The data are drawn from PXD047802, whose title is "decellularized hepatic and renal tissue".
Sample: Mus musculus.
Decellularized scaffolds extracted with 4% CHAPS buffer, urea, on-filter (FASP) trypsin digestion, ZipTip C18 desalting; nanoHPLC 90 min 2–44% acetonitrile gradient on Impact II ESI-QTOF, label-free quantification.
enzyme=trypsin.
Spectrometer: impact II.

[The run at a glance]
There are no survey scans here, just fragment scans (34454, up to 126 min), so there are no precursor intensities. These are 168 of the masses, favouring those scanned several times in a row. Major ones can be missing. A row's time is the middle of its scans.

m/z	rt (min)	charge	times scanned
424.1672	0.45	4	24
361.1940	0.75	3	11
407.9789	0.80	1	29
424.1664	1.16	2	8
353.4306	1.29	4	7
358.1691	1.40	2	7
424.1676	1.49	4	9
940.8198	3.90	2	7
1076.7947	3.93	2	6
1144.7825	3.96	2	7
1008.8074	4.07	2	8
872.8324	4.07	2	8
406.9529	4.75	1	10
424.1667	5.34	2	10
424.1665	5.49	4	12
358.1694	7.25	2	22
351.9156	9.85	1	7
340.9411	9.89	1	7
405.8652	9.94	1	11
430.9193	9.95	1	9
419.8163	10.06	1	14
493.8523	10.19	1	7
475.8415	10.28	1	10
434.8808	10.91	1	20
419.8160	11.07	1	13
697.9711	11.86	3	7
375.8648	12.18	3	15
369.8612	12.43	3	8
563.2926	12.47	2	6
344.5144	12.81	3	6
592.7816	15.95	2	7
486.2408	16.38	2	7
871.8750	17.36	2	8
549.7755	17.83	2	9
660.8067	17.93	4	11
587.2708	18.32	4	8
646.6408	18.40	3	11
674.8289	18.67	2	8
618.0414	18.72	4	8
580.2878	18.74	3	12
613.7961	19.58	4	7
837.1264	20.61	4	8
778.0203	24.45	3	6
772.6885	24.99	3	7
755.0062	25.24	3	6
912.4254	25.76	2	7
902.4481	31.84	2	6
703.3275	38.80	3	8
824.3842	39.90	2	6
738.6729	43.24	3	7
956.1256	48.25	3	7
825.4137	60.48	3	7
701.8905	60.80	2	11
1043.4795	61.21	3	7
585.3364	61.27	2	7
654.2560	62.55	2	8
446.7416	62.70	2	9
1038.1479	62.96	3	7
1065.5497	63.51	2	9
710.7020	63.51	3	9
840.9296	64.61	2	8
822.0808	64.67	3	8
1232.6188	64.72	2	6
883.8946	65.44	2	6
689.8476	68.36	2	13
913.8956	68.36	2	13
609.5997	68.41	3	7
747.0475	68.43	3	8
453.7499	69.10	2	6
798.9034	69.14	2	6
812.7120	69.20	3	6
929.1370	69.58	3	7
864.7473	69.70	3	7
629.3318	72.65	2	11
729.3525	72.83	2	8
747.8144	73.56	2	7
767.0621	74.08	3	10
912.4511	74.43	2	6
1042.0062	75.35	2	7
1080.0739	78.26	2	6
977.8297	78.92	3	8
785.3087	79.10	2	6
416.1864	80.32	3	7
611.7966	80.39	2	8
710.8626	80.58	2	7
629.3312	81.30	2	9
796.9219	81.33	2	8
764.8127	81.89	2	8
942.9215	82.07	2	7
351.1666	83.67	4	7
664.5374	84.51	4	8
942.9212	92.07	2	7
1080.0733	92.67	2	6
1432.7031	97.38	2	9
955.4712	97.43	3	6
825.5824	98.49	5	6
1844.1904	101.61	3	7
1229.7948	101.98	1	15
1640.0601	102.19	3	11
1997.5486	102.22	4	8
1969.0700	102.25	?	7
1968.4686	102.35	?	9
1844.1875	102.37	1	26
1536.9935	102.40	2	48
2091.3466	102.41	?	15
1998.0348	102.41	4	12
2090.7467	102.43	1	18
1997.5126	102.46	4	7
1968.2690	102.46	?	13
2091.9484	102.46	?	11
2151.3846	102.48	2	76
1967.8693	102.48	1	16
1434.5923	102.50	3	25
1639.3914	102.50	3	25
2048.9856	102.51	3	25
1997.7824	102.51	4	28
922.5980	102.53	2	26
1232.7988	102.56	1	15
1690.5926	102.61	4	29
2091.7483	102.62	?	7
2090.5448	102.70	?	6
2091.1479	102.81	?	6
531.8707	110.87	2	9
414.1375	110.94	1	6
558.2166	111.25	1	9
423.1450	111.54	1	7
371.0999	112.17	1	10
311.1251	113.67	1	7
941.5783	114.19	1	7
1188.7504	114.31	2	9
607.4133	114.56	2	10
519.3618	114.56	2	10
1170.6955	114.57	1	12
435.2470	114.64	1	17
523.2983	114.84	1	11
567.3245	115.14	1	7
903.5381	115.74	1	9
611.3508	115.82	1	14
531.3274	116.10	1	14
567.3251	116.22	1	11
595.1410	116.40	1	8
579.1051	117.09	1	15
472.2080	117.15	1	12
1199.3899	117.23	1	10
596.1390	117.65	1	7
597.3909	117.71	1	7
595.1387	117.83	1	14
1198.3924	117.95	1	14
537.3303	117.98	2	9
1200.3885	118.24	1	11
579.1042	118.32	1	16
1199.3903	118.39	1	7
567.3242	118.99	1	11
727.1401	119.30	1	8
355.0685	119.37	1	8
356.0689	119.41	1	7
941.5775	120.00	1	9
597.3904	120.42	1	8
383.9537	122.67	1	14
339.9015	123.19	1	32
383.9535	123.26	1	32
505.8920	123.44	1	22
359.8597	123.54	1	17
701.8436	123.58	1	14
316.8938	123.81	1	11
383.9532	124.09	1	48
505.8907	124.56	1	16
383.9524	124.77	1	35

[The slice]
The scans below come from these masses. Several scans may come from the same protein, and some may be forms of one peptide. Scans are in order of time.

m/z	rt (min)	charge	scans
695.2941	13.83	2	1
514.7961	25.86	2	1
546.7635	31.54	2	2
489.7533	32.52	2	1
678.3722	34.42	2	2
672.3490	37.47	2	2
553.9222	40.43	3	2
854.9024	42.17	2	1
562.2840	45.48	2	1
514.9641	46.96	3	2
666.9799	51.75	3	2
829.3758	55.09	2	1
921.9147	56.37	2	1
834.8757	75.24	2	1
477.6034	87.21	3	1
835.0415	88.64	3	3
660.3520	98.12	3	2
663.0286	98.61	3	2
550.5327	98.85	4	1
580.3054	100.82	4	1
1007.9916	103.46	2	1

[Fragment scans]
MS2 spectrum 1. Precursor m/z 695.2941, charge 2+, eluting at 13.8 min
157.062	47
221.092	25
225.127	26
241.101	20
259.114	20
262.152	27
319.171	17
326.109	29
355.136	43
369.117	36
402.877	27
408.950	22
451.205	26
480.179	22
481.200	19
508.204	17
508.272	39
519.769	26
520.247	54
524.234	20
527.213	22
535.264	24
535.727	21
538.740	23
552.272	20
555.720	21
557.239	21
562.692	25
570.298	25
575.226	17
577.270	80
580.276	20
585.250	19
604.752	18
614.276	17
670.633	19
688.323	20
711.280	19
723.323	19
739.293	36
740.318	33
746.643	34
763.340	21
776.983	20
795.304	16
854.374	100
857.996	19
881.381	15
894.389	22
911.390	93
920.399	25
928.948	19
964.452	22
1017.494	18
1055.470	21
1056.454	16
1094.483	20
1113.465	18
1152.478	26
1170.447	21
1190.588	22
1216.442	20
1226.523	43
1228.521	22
Possible sequences:
- YGGGGSGGGYGGGSGSR: near certain
Protein: Keratin, type I cytoskeletal 9 (KRT9, P35527, Homo sapiens) (or a close relative), a common contaminant
Fragment assignments:
854.37,y10
911.39,y11
577.27,y7
520.25,y6
1226.52,y16
740.32,y8
262.15,y2
1152.48,y15-NH3
221.09,b2
585.25,y15²⁺
604.75,y16-H2O²⁺
319.17,y3
575.23,b8-H2O
795.30,b10-H2O

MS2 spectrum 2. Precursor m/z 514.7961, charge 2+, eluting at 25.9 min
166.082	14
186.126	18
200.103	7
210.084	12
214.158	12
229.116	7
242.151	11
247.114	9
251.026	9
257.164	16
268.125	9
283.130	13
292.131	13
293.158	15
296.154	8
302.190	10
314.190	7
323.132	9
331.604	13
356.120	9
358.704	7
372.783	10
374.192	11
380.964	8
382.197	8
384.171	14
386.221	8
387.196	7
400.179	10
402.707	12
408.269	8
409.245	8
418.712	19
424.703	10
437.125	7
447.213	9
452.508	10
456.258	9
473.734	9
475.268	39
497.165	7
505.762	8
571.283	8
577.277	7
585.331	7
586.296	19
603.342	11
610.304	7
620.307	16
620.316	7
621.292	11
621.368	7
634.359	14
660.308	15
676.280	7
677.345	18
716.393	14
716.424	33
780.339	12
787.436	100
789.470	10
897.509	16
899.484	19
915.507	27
Possible sequences:
- IQALQSNVR: very likely
Protein: Fibrinogen alpha chain (Fga, E9PV24)
Fragment assignments:
787.44,y7
475.27,y4
915.51,y8
586.30,y5-NH3
257.16,y2-NH3
293.16,y5-H2O²⁺
716.39,y6
214.16,a2
242.15,b2
409.25,b4-NH3
358.70,y6²⁺

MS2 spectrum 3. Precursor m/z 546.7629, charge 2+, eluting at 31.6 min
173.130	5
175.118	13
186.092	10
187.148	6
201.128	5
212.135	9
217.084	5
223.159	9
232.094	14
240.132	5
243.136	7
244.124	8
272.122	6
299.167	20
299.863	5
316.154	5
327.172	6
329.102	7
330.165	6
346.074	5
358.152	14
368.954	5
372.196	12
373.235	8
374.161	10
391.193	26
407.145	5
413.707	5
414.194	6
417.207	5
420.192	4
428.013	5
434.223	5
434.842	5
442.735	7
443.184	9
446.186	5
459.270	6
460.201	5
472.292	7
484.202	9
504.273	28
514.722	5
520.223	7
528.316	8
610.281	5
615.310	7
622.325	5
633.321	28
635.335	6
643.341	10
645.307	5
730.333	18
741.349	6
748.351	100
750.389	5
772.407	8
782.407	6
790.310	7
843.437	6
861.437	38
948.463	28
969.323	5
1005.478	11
Possible sequences:
- SGSLDELSER: near certain
Protein: Fibrinogen alpha chain (Fga, E9PV24)
Fragment assignments:
748.35,y6
861.44,y7
948.46,y8
633.32,y5
504.27,y4
391.19,y3
730.33,y6-H2O
232.09,b3
175.12,y1
1005.48,y9
374.16,y3-NH3
615.31,y5-H2O
243.14,int. EL
330.17,int. ELS
843.44,y7-H2O
327.17,b4-H2O
217.08,int. SE
460.20,b5

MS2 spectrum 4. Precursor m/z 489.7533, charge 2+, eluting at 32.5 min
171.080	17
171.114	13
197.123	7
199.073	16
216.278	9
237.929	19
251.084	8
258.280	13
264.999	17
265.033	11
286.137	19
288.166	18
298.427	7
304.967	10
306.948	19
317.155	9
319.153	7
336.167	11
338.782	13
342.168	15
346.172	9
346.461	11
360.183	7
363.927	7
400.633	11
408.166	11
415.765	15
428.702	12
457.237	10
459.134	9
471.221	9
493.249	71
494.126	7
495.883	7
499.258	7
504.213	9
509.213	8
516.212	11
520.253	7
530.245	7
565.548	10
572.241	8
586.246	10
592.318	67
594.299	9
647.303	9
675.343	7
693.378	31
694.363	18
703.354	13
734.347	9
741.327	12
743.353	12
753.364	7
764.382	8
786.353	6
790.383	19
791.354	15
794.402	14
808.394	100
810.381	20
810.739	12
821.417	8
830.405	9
Possible sequences:
- AVDTVFNGR: near certain
Protein: EMILIN-1 (Emilin1, Q99K41)
Fragment assignments:
808.39,y7
493.25,y4
592.32,y5
693.38,y6
286.14,b3
790.38,y7-H2O
791.35,y7-NH3
171.11,b2

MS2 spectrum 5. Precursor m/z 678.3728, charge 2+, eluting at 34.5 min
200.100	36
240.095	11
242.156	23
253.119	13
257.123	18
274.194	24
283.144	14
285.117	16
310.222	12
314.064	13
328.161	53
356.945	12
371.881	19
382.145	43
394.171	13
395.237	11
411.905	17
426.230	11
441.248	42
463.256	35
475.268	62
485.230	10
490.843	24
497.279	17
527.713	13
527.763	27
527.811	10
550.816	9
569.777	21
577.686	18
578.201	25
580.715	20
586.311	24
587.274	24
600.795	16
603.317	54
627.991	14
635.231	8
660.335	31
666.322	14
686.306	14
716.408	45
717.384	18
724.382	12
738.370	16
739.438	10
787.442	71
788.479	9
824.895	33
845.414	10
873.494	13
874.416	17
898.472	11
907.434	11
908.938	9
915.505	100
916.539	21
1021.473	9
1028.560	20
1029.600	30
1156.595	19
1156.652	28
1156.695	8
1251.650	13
Relative to scan 2, the neutral mass is about 327.15 Da heavier. Shared peaks include scan 2's y4, y6, y7 and y8.
Possible sequences:
- AQQIQALQSNVR: near certain
Protein: Fibrinogen alpha chain (Fga, E9PV24)
Fragment assignments:
915.51,y8
787.44,y7
475.27,y4
603.32,y5
328.16,b3
716.41,y6
441.25,b4
200.10,b2
1156.65,y10
898.47,y8-NH3

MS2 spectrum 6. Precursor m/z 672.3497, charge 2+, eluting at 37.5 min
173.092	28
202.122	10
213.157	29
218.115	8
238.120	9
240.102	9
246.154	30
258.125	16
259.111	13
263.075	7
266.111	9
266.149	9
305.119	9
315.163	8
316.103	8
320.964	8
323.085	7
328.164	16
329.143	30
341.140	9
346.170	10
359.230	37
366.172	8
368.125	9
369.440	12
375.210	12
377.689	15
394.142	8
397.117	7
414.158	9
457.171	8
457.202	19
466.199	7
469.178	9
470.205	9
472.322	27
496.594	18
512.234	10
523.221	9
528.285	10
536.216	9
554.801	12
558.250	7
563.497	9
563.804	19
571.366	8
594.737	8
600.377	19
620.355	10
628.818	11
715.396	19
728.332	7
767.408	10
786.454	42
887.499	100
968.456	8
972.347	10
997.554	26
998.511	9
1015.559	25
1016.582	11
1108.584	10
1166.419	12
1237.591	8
Possible sequences:
- AEQQTADQLLAR: near certain
Protein: Laminin subunit gamma-1 (Lamc1, P02468)
Fragment assignments:
887.50,y8
786.45,y7
329.14,b3
246.15,y2
173.09,a2
472.32,y4
997.55,y9-H2O
1015.56,y9
715.40,y6
563.80,y10-NH3²⁺
457.20,b4
600.38,y5
998.51,y9-NH3
558.25,b5

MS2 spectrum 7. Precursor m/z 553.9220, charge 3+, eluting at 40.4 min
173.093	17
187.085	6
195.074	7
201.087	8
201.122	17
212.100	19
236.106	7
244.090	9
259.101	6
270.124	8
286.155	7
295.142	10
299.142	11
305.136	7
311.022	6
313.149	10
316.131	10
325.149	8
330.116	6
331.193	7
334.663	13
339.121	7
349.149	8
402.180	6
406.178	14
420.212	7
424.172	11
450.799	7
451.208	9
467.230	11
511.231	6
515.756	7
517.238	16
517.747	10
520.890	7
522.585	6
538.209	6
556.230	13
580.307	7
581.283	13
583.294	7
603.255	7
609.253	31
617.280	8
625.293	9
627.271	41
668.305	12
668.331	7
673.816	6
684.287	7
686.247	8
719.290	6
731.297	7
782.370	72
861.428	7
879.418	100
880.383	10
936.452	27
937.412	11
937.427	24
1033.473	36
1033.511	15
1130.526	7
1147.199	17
Possible sequences:
- AENPTNPGPGGSGYWR: very likely
Protein: Fibrinogen alpha chain (Fga, E9PV24)
Fragment assignments:
879.42,y8
782.37,y7
627.27,b6
1033.47,y10
609.25,b6-H2O
173.09,a2
517.24,y10²⁺
334.66,y5²⁺
581.28,y4
668.31,y5
313.15,int. NPT
295.14,int. NPT-H2O
244.09,int. EN
201.09,b2
259.10,int. GGSG

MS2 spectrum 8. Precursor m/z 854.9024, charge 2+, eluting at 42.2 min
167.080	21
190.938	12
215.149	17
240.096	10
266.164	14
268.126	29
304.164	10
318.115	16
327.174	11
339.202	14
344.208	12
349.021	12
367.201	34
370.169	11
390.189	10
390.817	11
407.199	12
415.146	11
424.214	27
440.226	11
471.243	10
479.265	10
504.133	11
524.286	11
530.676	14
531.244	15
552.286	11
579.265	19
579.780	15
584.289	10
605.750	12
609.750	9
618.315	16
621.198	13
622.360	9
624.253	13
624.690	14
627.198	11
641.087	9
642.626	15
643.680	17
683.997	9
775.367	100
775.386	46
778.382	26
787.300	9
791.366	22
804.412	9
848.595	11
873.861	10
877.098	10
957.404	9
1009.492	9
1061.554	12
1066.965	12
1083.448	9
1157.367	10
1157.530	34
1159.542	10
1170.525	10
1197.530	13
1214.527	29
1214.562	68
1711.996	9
Possible sequences:
- GAP(ox)GPVGPP(ox)GDP(ox)GLMGER: long shot
Protein: Collagen alpha-1(VI) chain (Col6a1, Q04857), if the peptide is right
Fragment assignments:
1214.56,y12
775.39,y7
1157.53,y11
579.27,y11²⁺
1197.53,y12-NH3
552.29,b7
524.29,a7
304.16,y2

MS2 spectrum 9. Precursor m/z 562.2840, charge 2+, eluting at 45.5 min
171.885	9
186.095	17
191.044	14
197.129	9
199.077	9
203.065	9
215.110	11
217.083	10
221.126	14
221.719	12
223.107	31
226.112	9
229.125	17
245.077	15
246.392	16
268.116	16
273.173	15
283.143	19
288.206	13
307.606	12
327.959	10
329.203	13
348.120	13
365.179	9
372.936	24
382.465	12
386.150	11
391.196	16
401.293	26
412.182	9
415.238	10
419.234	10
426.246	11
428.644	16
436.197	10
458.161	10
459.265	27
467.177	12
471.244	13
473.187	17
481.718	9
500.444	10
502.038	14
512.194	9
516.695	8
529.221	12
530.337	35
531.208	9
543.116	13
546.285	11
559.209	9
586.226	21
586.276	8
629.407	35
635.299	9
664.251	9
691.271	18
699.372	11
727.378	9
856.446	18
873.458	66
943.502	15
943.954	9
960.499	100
Possible sequences:
- YSDEVEIIR: near certain
Protein: Collagen alpha-1(VI) chain (Col6a1, Q04857)
Fragment assignments:
960.50,y8
629.41,y5
530.34,y4
223.11,a2
401.29,y3
856.45,y7-NH3
288.21,y2
348.12,b3-H2O

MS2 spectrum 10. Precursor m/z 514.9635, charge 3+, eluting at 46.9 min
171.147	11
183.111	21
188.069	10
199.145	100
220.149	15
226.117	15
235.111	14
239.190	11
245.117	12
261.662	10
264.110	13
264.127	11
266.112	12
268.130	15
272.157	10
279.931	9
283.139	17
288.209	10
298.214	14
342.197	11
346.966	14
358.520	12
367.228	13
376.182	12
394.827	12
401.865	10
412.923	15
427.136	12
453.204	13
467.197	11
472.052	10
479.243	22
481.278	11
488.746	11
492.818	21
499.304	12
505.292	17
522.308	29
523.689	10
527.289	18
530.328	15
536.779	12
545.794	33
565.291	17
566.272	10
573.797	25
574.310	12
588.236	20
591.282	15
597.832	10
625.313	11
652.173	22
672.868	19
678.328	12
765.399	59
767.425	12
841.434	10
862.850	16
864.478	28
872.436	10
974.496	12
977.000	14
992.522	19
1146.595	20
Possible sequences:
- VVVVGPQVNEPHIR: near certain
Protein: Collagen alpha-1(VI) chain (Col6a1, Q04857)
Fragment assignments:
199.15,b2
765.40,y6
522.31,y4
864.48,y7
573.80,y10²⁺
1146.60,y10
992.52,y8
672.87,y12²⁺
283.14,int. GPQ
505.29,y4-NH3
565.29,y10-NH3²⁺
298.21,b3
536.78,y9-NH3²⁺
171.15,a2
288.21,y2
261.66,y4²⁺

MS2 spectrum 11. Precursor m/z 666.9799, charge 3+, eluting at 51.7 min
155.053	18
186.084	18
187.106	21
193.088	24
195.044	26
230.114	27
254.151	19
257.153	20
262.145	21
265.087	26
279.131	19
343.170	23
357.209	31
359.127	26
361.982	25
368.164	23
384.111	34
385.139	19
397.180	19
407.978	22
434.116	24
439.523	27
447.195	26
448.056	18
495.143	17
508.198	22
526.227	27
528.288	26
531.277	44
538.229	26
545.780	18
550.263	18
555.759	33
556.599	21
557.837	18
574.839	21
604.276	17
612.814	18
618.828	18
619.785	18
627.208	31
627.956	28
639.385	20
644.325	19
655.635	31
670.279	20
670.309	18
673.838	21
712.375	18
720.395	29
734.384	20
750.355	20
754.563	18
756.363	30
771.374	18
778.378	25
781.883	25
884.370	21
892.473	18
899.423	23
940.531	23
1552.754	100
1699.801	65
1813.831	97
Possible sequences: none found

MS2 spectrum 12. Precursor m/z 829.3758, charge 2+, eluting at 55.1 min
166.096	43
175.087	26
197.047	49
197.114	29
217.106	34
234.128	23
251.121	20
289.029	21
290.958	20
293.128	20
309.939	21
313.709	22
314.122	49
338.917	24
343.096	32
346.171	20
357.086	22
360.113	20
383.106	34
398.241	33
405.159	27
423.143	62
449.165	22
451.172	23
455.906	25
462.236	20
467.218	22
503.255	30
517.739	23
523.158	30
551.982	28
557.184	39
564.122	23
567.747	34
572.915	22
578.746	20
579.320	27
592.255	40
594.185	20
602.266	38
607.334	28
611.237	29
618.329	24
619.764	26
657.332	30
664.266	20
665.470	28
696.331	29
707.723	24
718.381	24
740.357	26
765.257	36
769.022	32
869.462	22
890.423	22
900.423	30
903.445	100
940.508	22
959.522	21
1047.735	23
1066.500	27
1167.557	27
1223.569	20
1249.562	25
Possible sequences:
- NFDNTYGQVSEDLR: toss-up
Protein: Fibrinogen alpha chain (Fga, E9PV24), if the peptide is right
Fragment assignments:
903.45,y8
602.27,y5-NH3
1167.56,y10
1066.50,y9
718.38,y6
234.13,a2
360.11,b3-NH3

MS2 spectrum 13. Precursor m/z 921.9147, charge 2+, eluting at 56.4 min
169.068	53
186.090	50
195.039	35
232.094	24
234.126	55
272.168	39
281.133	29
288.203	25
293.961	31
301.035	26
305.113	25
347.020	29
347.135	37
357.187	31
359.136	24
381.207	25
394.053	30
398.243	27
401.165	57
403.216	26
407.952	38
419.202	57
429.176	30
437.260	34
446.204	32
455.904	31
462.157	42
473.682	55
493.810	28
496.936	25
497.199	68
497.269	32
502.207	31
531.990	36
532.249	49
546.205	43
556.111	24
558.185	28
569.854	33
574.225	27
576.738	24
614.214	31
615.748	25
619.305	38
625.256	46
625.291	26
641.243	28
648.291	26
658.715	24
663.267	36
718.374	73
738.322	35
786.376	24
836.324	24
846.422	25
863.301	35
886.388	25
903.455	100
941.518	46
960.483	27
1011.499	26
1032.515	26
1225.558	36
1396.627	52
Possible sequences:
- ANNFDNTYGQVSEDLR: near certain
Protein: Fibrinogen alpha chain (Fga, E9PV24)
Fragment assignments:
903.46,y8
718.37,y6
1396.63,y12
186.09,b2
619.31,y5
846.42,y7
886.39,y15²⁺
288.20,y2

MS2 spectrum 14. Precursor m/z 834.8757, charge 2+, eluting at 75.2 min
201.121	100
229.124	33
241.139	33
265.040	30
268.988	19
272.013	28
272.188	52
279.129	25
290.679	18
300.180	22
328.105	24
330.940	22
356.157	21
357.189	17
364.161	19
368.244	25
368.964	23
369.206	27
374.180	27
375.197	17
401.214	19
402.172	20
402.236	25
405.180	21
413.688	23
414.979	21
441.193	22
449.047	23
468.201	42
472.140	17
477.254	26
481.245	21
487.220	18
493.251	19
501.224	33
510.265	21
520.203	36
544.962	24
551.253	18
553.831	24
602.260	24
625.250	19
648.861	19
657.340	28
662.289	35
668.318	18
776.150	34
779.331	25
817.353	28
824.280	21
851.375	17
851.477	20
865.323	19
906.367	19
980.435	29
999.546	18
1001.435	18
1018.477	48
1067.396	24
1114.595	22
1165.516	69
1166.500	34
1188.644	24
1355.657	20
Possible sequences:
- DISSTFQIDEDGWR: toss-up
Protein: Laminin subunit gamma-1 (Lamc1, P02468), if the peptide is right
Fragment assignments:
201.12,a2
1165.52,y9
1018.48,y8
662.29,y5
501.22,y8-NH3²⁺
1001.44,y8-NH3

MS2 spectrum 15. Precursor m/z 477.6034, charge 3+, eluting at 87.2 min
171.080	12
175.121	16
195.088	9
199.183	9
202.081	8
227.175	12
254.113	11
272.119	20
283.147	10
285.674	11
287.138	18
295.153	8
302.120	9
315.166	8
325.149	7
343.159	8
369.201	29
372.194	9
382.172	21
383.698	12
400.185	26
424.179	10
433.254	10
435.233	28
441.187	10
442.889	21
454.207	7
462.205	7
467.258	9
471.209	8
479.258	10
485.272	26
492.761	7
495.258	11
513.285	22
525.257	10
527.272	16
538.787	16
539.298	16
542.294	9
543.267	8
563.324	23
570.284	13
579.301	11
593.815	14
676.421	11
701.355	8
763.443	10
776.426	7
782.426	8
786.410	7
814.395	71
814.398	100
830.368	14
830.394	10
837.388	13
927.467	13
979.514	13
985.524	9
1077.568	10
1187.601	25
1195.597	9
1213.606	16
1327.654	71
Possible sequences:
- LIQPDTSIKPYR: near certain
Protein: Fibrinogen beta chain (Fgb, Q8K0E8)
Fragment assignments:
435.23,y3
1187.60,y10-NH3
563.32,y4
175.12,y1
538.79,y9²⁺
593.82,y10-H2O²⁺
979.51,y8
227.18,b2
676.42,y5
763.44,y6
199.18,a2

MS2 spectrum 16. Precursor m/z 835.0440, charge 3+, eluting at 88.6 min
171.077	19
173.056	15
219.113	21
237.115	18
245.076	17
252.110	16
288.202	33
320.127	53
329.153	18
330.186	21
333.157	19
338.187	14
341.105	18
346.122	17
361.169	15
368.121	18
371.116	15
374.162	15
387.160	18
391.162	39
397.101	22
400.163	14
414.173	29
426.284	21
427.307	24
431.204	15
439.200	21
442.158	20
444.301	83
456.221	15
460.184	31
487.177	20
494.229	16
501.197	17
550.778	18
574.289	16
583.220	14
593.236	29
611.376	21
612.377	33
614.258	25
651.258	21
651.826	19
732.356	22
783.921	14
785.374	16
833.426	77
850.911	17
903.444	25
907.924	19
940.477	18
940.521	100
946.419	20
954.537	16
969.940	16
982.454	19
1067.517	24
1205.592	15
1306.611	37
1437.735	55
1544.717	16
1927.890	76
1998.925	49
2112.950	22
Possible sequences:
- GDFANANNFDNTYGQVSEDLRR: very likely
Protein: Fibrinogen alpha chain (Fga, E9PV24)
Fragment assignments:
444.30,y3
1927.89,y16
1437.74,y12
320.13,b3
1998.93,y17
391.16,b4
414.17,int. NANN
2112.95,y18
333.16,int. FAN
173.06,b2
1205.59,y10-NH3

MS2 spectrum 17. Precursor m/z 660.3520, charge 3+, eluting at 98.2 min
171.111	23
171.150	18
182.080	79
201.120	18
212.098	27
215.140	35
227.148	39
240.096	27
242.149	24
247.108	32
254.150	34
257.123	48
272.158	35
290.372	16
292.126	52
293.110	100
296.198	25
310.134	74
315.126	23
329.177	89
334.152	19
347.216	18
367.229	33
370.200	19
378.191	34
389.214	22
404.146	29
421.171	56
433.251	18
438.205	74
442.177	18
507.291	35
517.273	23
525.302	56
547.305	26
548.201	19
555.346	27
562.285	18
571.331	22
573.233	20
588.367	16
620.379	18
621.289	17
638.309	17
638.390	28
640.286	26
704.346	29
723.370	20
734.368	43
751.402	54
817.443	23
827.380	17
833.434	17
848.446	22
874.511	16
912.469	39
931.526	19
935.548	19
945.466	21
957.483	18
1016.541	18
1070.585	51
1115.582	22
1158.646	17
Possible sequences:
- TLNTLQTNASYLEQVKR: very likely
Protein: Folylpolyglutamate synthase, mitochondrial (Fpgs, P48760)
Fragment assignments:
329.18,b3
525.30,b5-H2O
215.14,b2
547.31,y9²⁺
817.44,y14-NH3²⁺
935.55,y7
957.48,b9

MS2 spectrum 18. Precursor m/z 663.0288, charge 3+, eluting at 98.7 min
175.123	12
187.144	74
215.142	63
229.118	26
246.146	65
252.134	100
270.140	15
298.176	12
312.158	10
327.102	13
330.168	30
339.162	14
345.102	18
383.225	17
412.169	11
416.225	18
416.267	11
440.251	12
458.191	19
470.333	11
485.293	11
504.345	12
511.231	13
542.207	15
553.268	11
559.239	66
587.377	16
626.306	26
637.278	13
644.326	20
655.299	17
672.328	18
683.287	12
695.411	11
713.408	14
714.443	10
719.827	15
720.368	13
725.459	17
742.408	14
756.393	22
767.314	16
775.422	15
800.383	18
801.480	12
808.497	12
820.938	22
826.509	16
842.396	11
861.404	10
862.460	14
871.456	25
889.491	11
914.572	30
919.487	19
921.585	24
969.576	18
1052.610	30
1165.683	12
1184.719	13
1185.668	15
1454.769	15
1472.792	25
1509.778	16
Possible sequences:
- TLDNDIMLIKLSSPVTLN: likely
Protein: trypsin (Try10, Q792Z1), if the peptide is right
Fragment assignments:
187.14,a2
559.24,b5
246.15,y2
215.14,b2
330.17,b3
229.12,y2-NH3
871.46,b16²⁺
820.94,b15²⁺
644.33,a6
919.49,b17-NH3²⁺
458.19,int. LDND
672.33,b6
655.30,b6-NH3
542.21,b5-NH3
862.46,b16-H2O²⁺
1184.72,y11
298.18,int. PVT
312.16,b3-H2O

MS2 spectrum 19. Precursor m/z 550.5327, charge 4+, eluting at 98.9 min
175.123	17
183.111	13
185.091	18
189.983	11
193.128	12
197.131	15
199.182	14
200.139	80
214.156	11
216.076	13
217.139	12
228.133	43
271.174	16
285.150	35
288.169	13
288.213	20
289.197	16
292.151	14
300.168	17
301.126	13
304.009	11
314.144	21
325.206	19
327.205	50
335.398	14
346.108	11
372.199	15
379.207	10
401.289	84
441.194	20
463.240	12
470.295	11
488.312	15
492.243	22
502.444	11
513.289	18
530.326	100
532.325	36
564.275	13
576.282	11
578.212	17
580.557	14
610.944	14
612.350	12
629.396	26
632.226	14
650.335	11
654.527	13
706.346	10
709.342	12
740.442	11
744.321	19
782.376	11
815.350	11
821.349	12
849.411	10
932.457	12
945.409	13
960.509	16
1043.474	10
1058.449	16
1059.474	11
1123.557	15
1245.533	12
Compared with scan 9, this peptide measures about 1075.55 Da heavier. The peaks in common include that scan's y3, y4, y5 and y8.
Possible sequences:
- NLVWNAGALHYSDEVEIIR: very likely
Protein: Collagen alpha-1(VI) chain (Col6a1, Q04857)
Fragment assignments:
530.33,y4
401.29,y3
200.14,a2
327.21,b3
228.13,b2
629.40,y5
314.14,int. NAGA
513.29,b4
960.51,y8
271.17,y2-NH3
1123.56,y9
740.44,y6-H2O
379.21,int. GALH

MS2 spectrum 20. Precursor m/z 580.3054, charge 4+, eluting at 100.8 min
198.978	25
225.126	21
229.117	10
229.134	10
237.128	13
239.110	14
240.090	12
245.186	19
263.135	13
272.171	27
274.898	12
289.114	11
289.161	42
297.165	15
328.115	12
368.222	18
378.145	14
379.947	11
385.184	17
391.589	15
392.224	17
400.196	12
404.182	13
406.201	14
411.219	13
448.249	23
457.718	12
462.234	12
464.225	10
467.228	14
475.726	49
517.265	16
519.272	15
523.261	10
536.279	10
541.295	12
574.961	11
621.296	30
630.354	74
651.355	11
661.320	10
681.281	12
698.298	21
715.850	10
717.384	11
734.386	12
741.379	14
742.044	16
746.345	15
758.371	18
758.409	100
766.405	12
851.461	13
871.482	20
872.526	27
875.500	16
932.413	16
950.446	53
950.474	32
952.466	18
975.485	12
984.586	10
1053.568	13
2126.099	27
Possible sequences:
- PGVHETLSEIQQQLQLLDNR: very likely
Protein: EMILIN-1 (Emilin1, Q99K41)
Fragment assignments:
758.41,y6
630.35,y5
950.45,b9
475.73,b9²⁺
289.16,y2
621.30,b6
2126.10,b19-H2O
871.48,y7
385.18,int. QQQ
517.27,y4
741.38,y6-NH3
404.18,y3
411.22,b8²⁺
734.39,b7
523.26,b10-H2O²⁺
715.85,b13-NH3²⁺

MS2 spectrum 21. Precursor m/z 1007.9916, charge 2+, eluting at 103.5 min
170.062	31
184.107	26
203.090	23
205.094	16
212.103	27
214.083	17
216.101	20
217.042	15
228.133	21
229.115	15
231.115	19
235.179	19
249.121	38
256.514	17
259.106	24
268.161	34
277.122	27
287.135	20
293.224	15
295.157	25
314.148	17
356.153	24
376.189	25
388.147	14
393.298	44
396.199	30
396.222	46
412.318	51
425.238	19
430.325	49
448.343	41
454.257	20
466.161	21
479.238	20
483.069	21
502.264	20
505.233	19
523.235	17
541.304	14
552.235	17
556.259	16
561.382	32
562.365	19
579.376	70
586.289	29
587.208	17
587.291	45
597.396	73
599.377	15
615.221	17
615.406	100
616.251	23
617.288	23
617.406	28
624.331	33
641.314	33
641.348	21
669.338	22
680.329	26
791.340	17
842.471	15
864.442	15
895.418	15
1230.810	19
Possible sequences: no reliable match

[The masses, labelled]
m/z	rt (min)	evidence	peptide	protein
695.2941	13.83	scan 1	YGGGGSGGGYGGGSGSR	KRT9 of Homo sapiens (or a close relative), a contaminant
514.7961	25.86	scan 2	IQALQSNVR	Fga
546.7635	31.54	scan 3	SGSLDELSER	Fga
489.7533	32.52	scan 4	AVDTVFNGR	Emilin1
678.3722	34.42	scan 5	AQQIQALQSNVR	Fga
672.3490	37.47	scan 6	AEQQTADQLLAR	Lamc1
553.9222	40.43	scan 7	AENPTNPGPGGSGYWR	Fga
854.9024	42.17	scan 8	GAP(ox)GPVGPP(ox)GDP(ox)GLMGER (only a guess)	Col6a1, if the peptide is right
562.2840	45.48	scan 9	YSDEVEIIR	Col6a1
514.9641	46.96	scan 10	VVVVGPQVNEPHIR	Col6a1
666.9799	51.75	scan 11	not assigned	-
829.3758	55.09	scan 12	NFDNTYGQVSEDLR (uncertain)	Fga, if the peptide is right
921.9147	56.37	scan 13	ANNFDNTYGQVSEDLR	Fga
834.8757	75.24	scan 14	DISSTFQIDEDGWR (uncertain)	Lamc1, if the peptide is right
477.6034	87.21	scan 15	LIQPDTSIKPYR	Fgb
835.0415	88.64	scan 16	GDFANANNFDNTYGQVSEDLRR	Fga
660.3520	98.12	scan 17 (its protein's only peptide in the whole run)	TLNTLQTNASYLEQVKR	Fpgs (rests on one peptide)
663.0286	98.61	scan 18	TLDNDIMLIKLSSPVTLN (uncertain)	Try10, if the peptide is right
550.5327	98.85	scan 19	NLVWNAGALHYSDEVEIIR	Col6a1
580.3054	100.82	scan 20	PGVHETLSEIQQQLQLLDNR	Emilin1
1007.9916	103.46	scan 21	not assigned	-

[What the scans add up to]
- Scans 2, 3, 5, 7, 13 and 16: 6 peptides of Fibrinogen alpha chain (Fga, E9PV24). These scans cover residues 116-137, 150-161, 296-311 and 451-460 of its 789 residues. Scan 12 may belong here too.
- Scans 4 and 20: 2 peptides of EMILIN-1 (Emilin1, Q99K41). These scans cover residues 215-223 and 233-252 of its 1017 residues.
- Scans 9, 10 and 19: 3 peptides of Collagen alpha-1(VI) chain (Col6a1, Q04857). These scans cover residues 82-100 and 968-981 of its 1025 residues. Scan 8 may belong here too.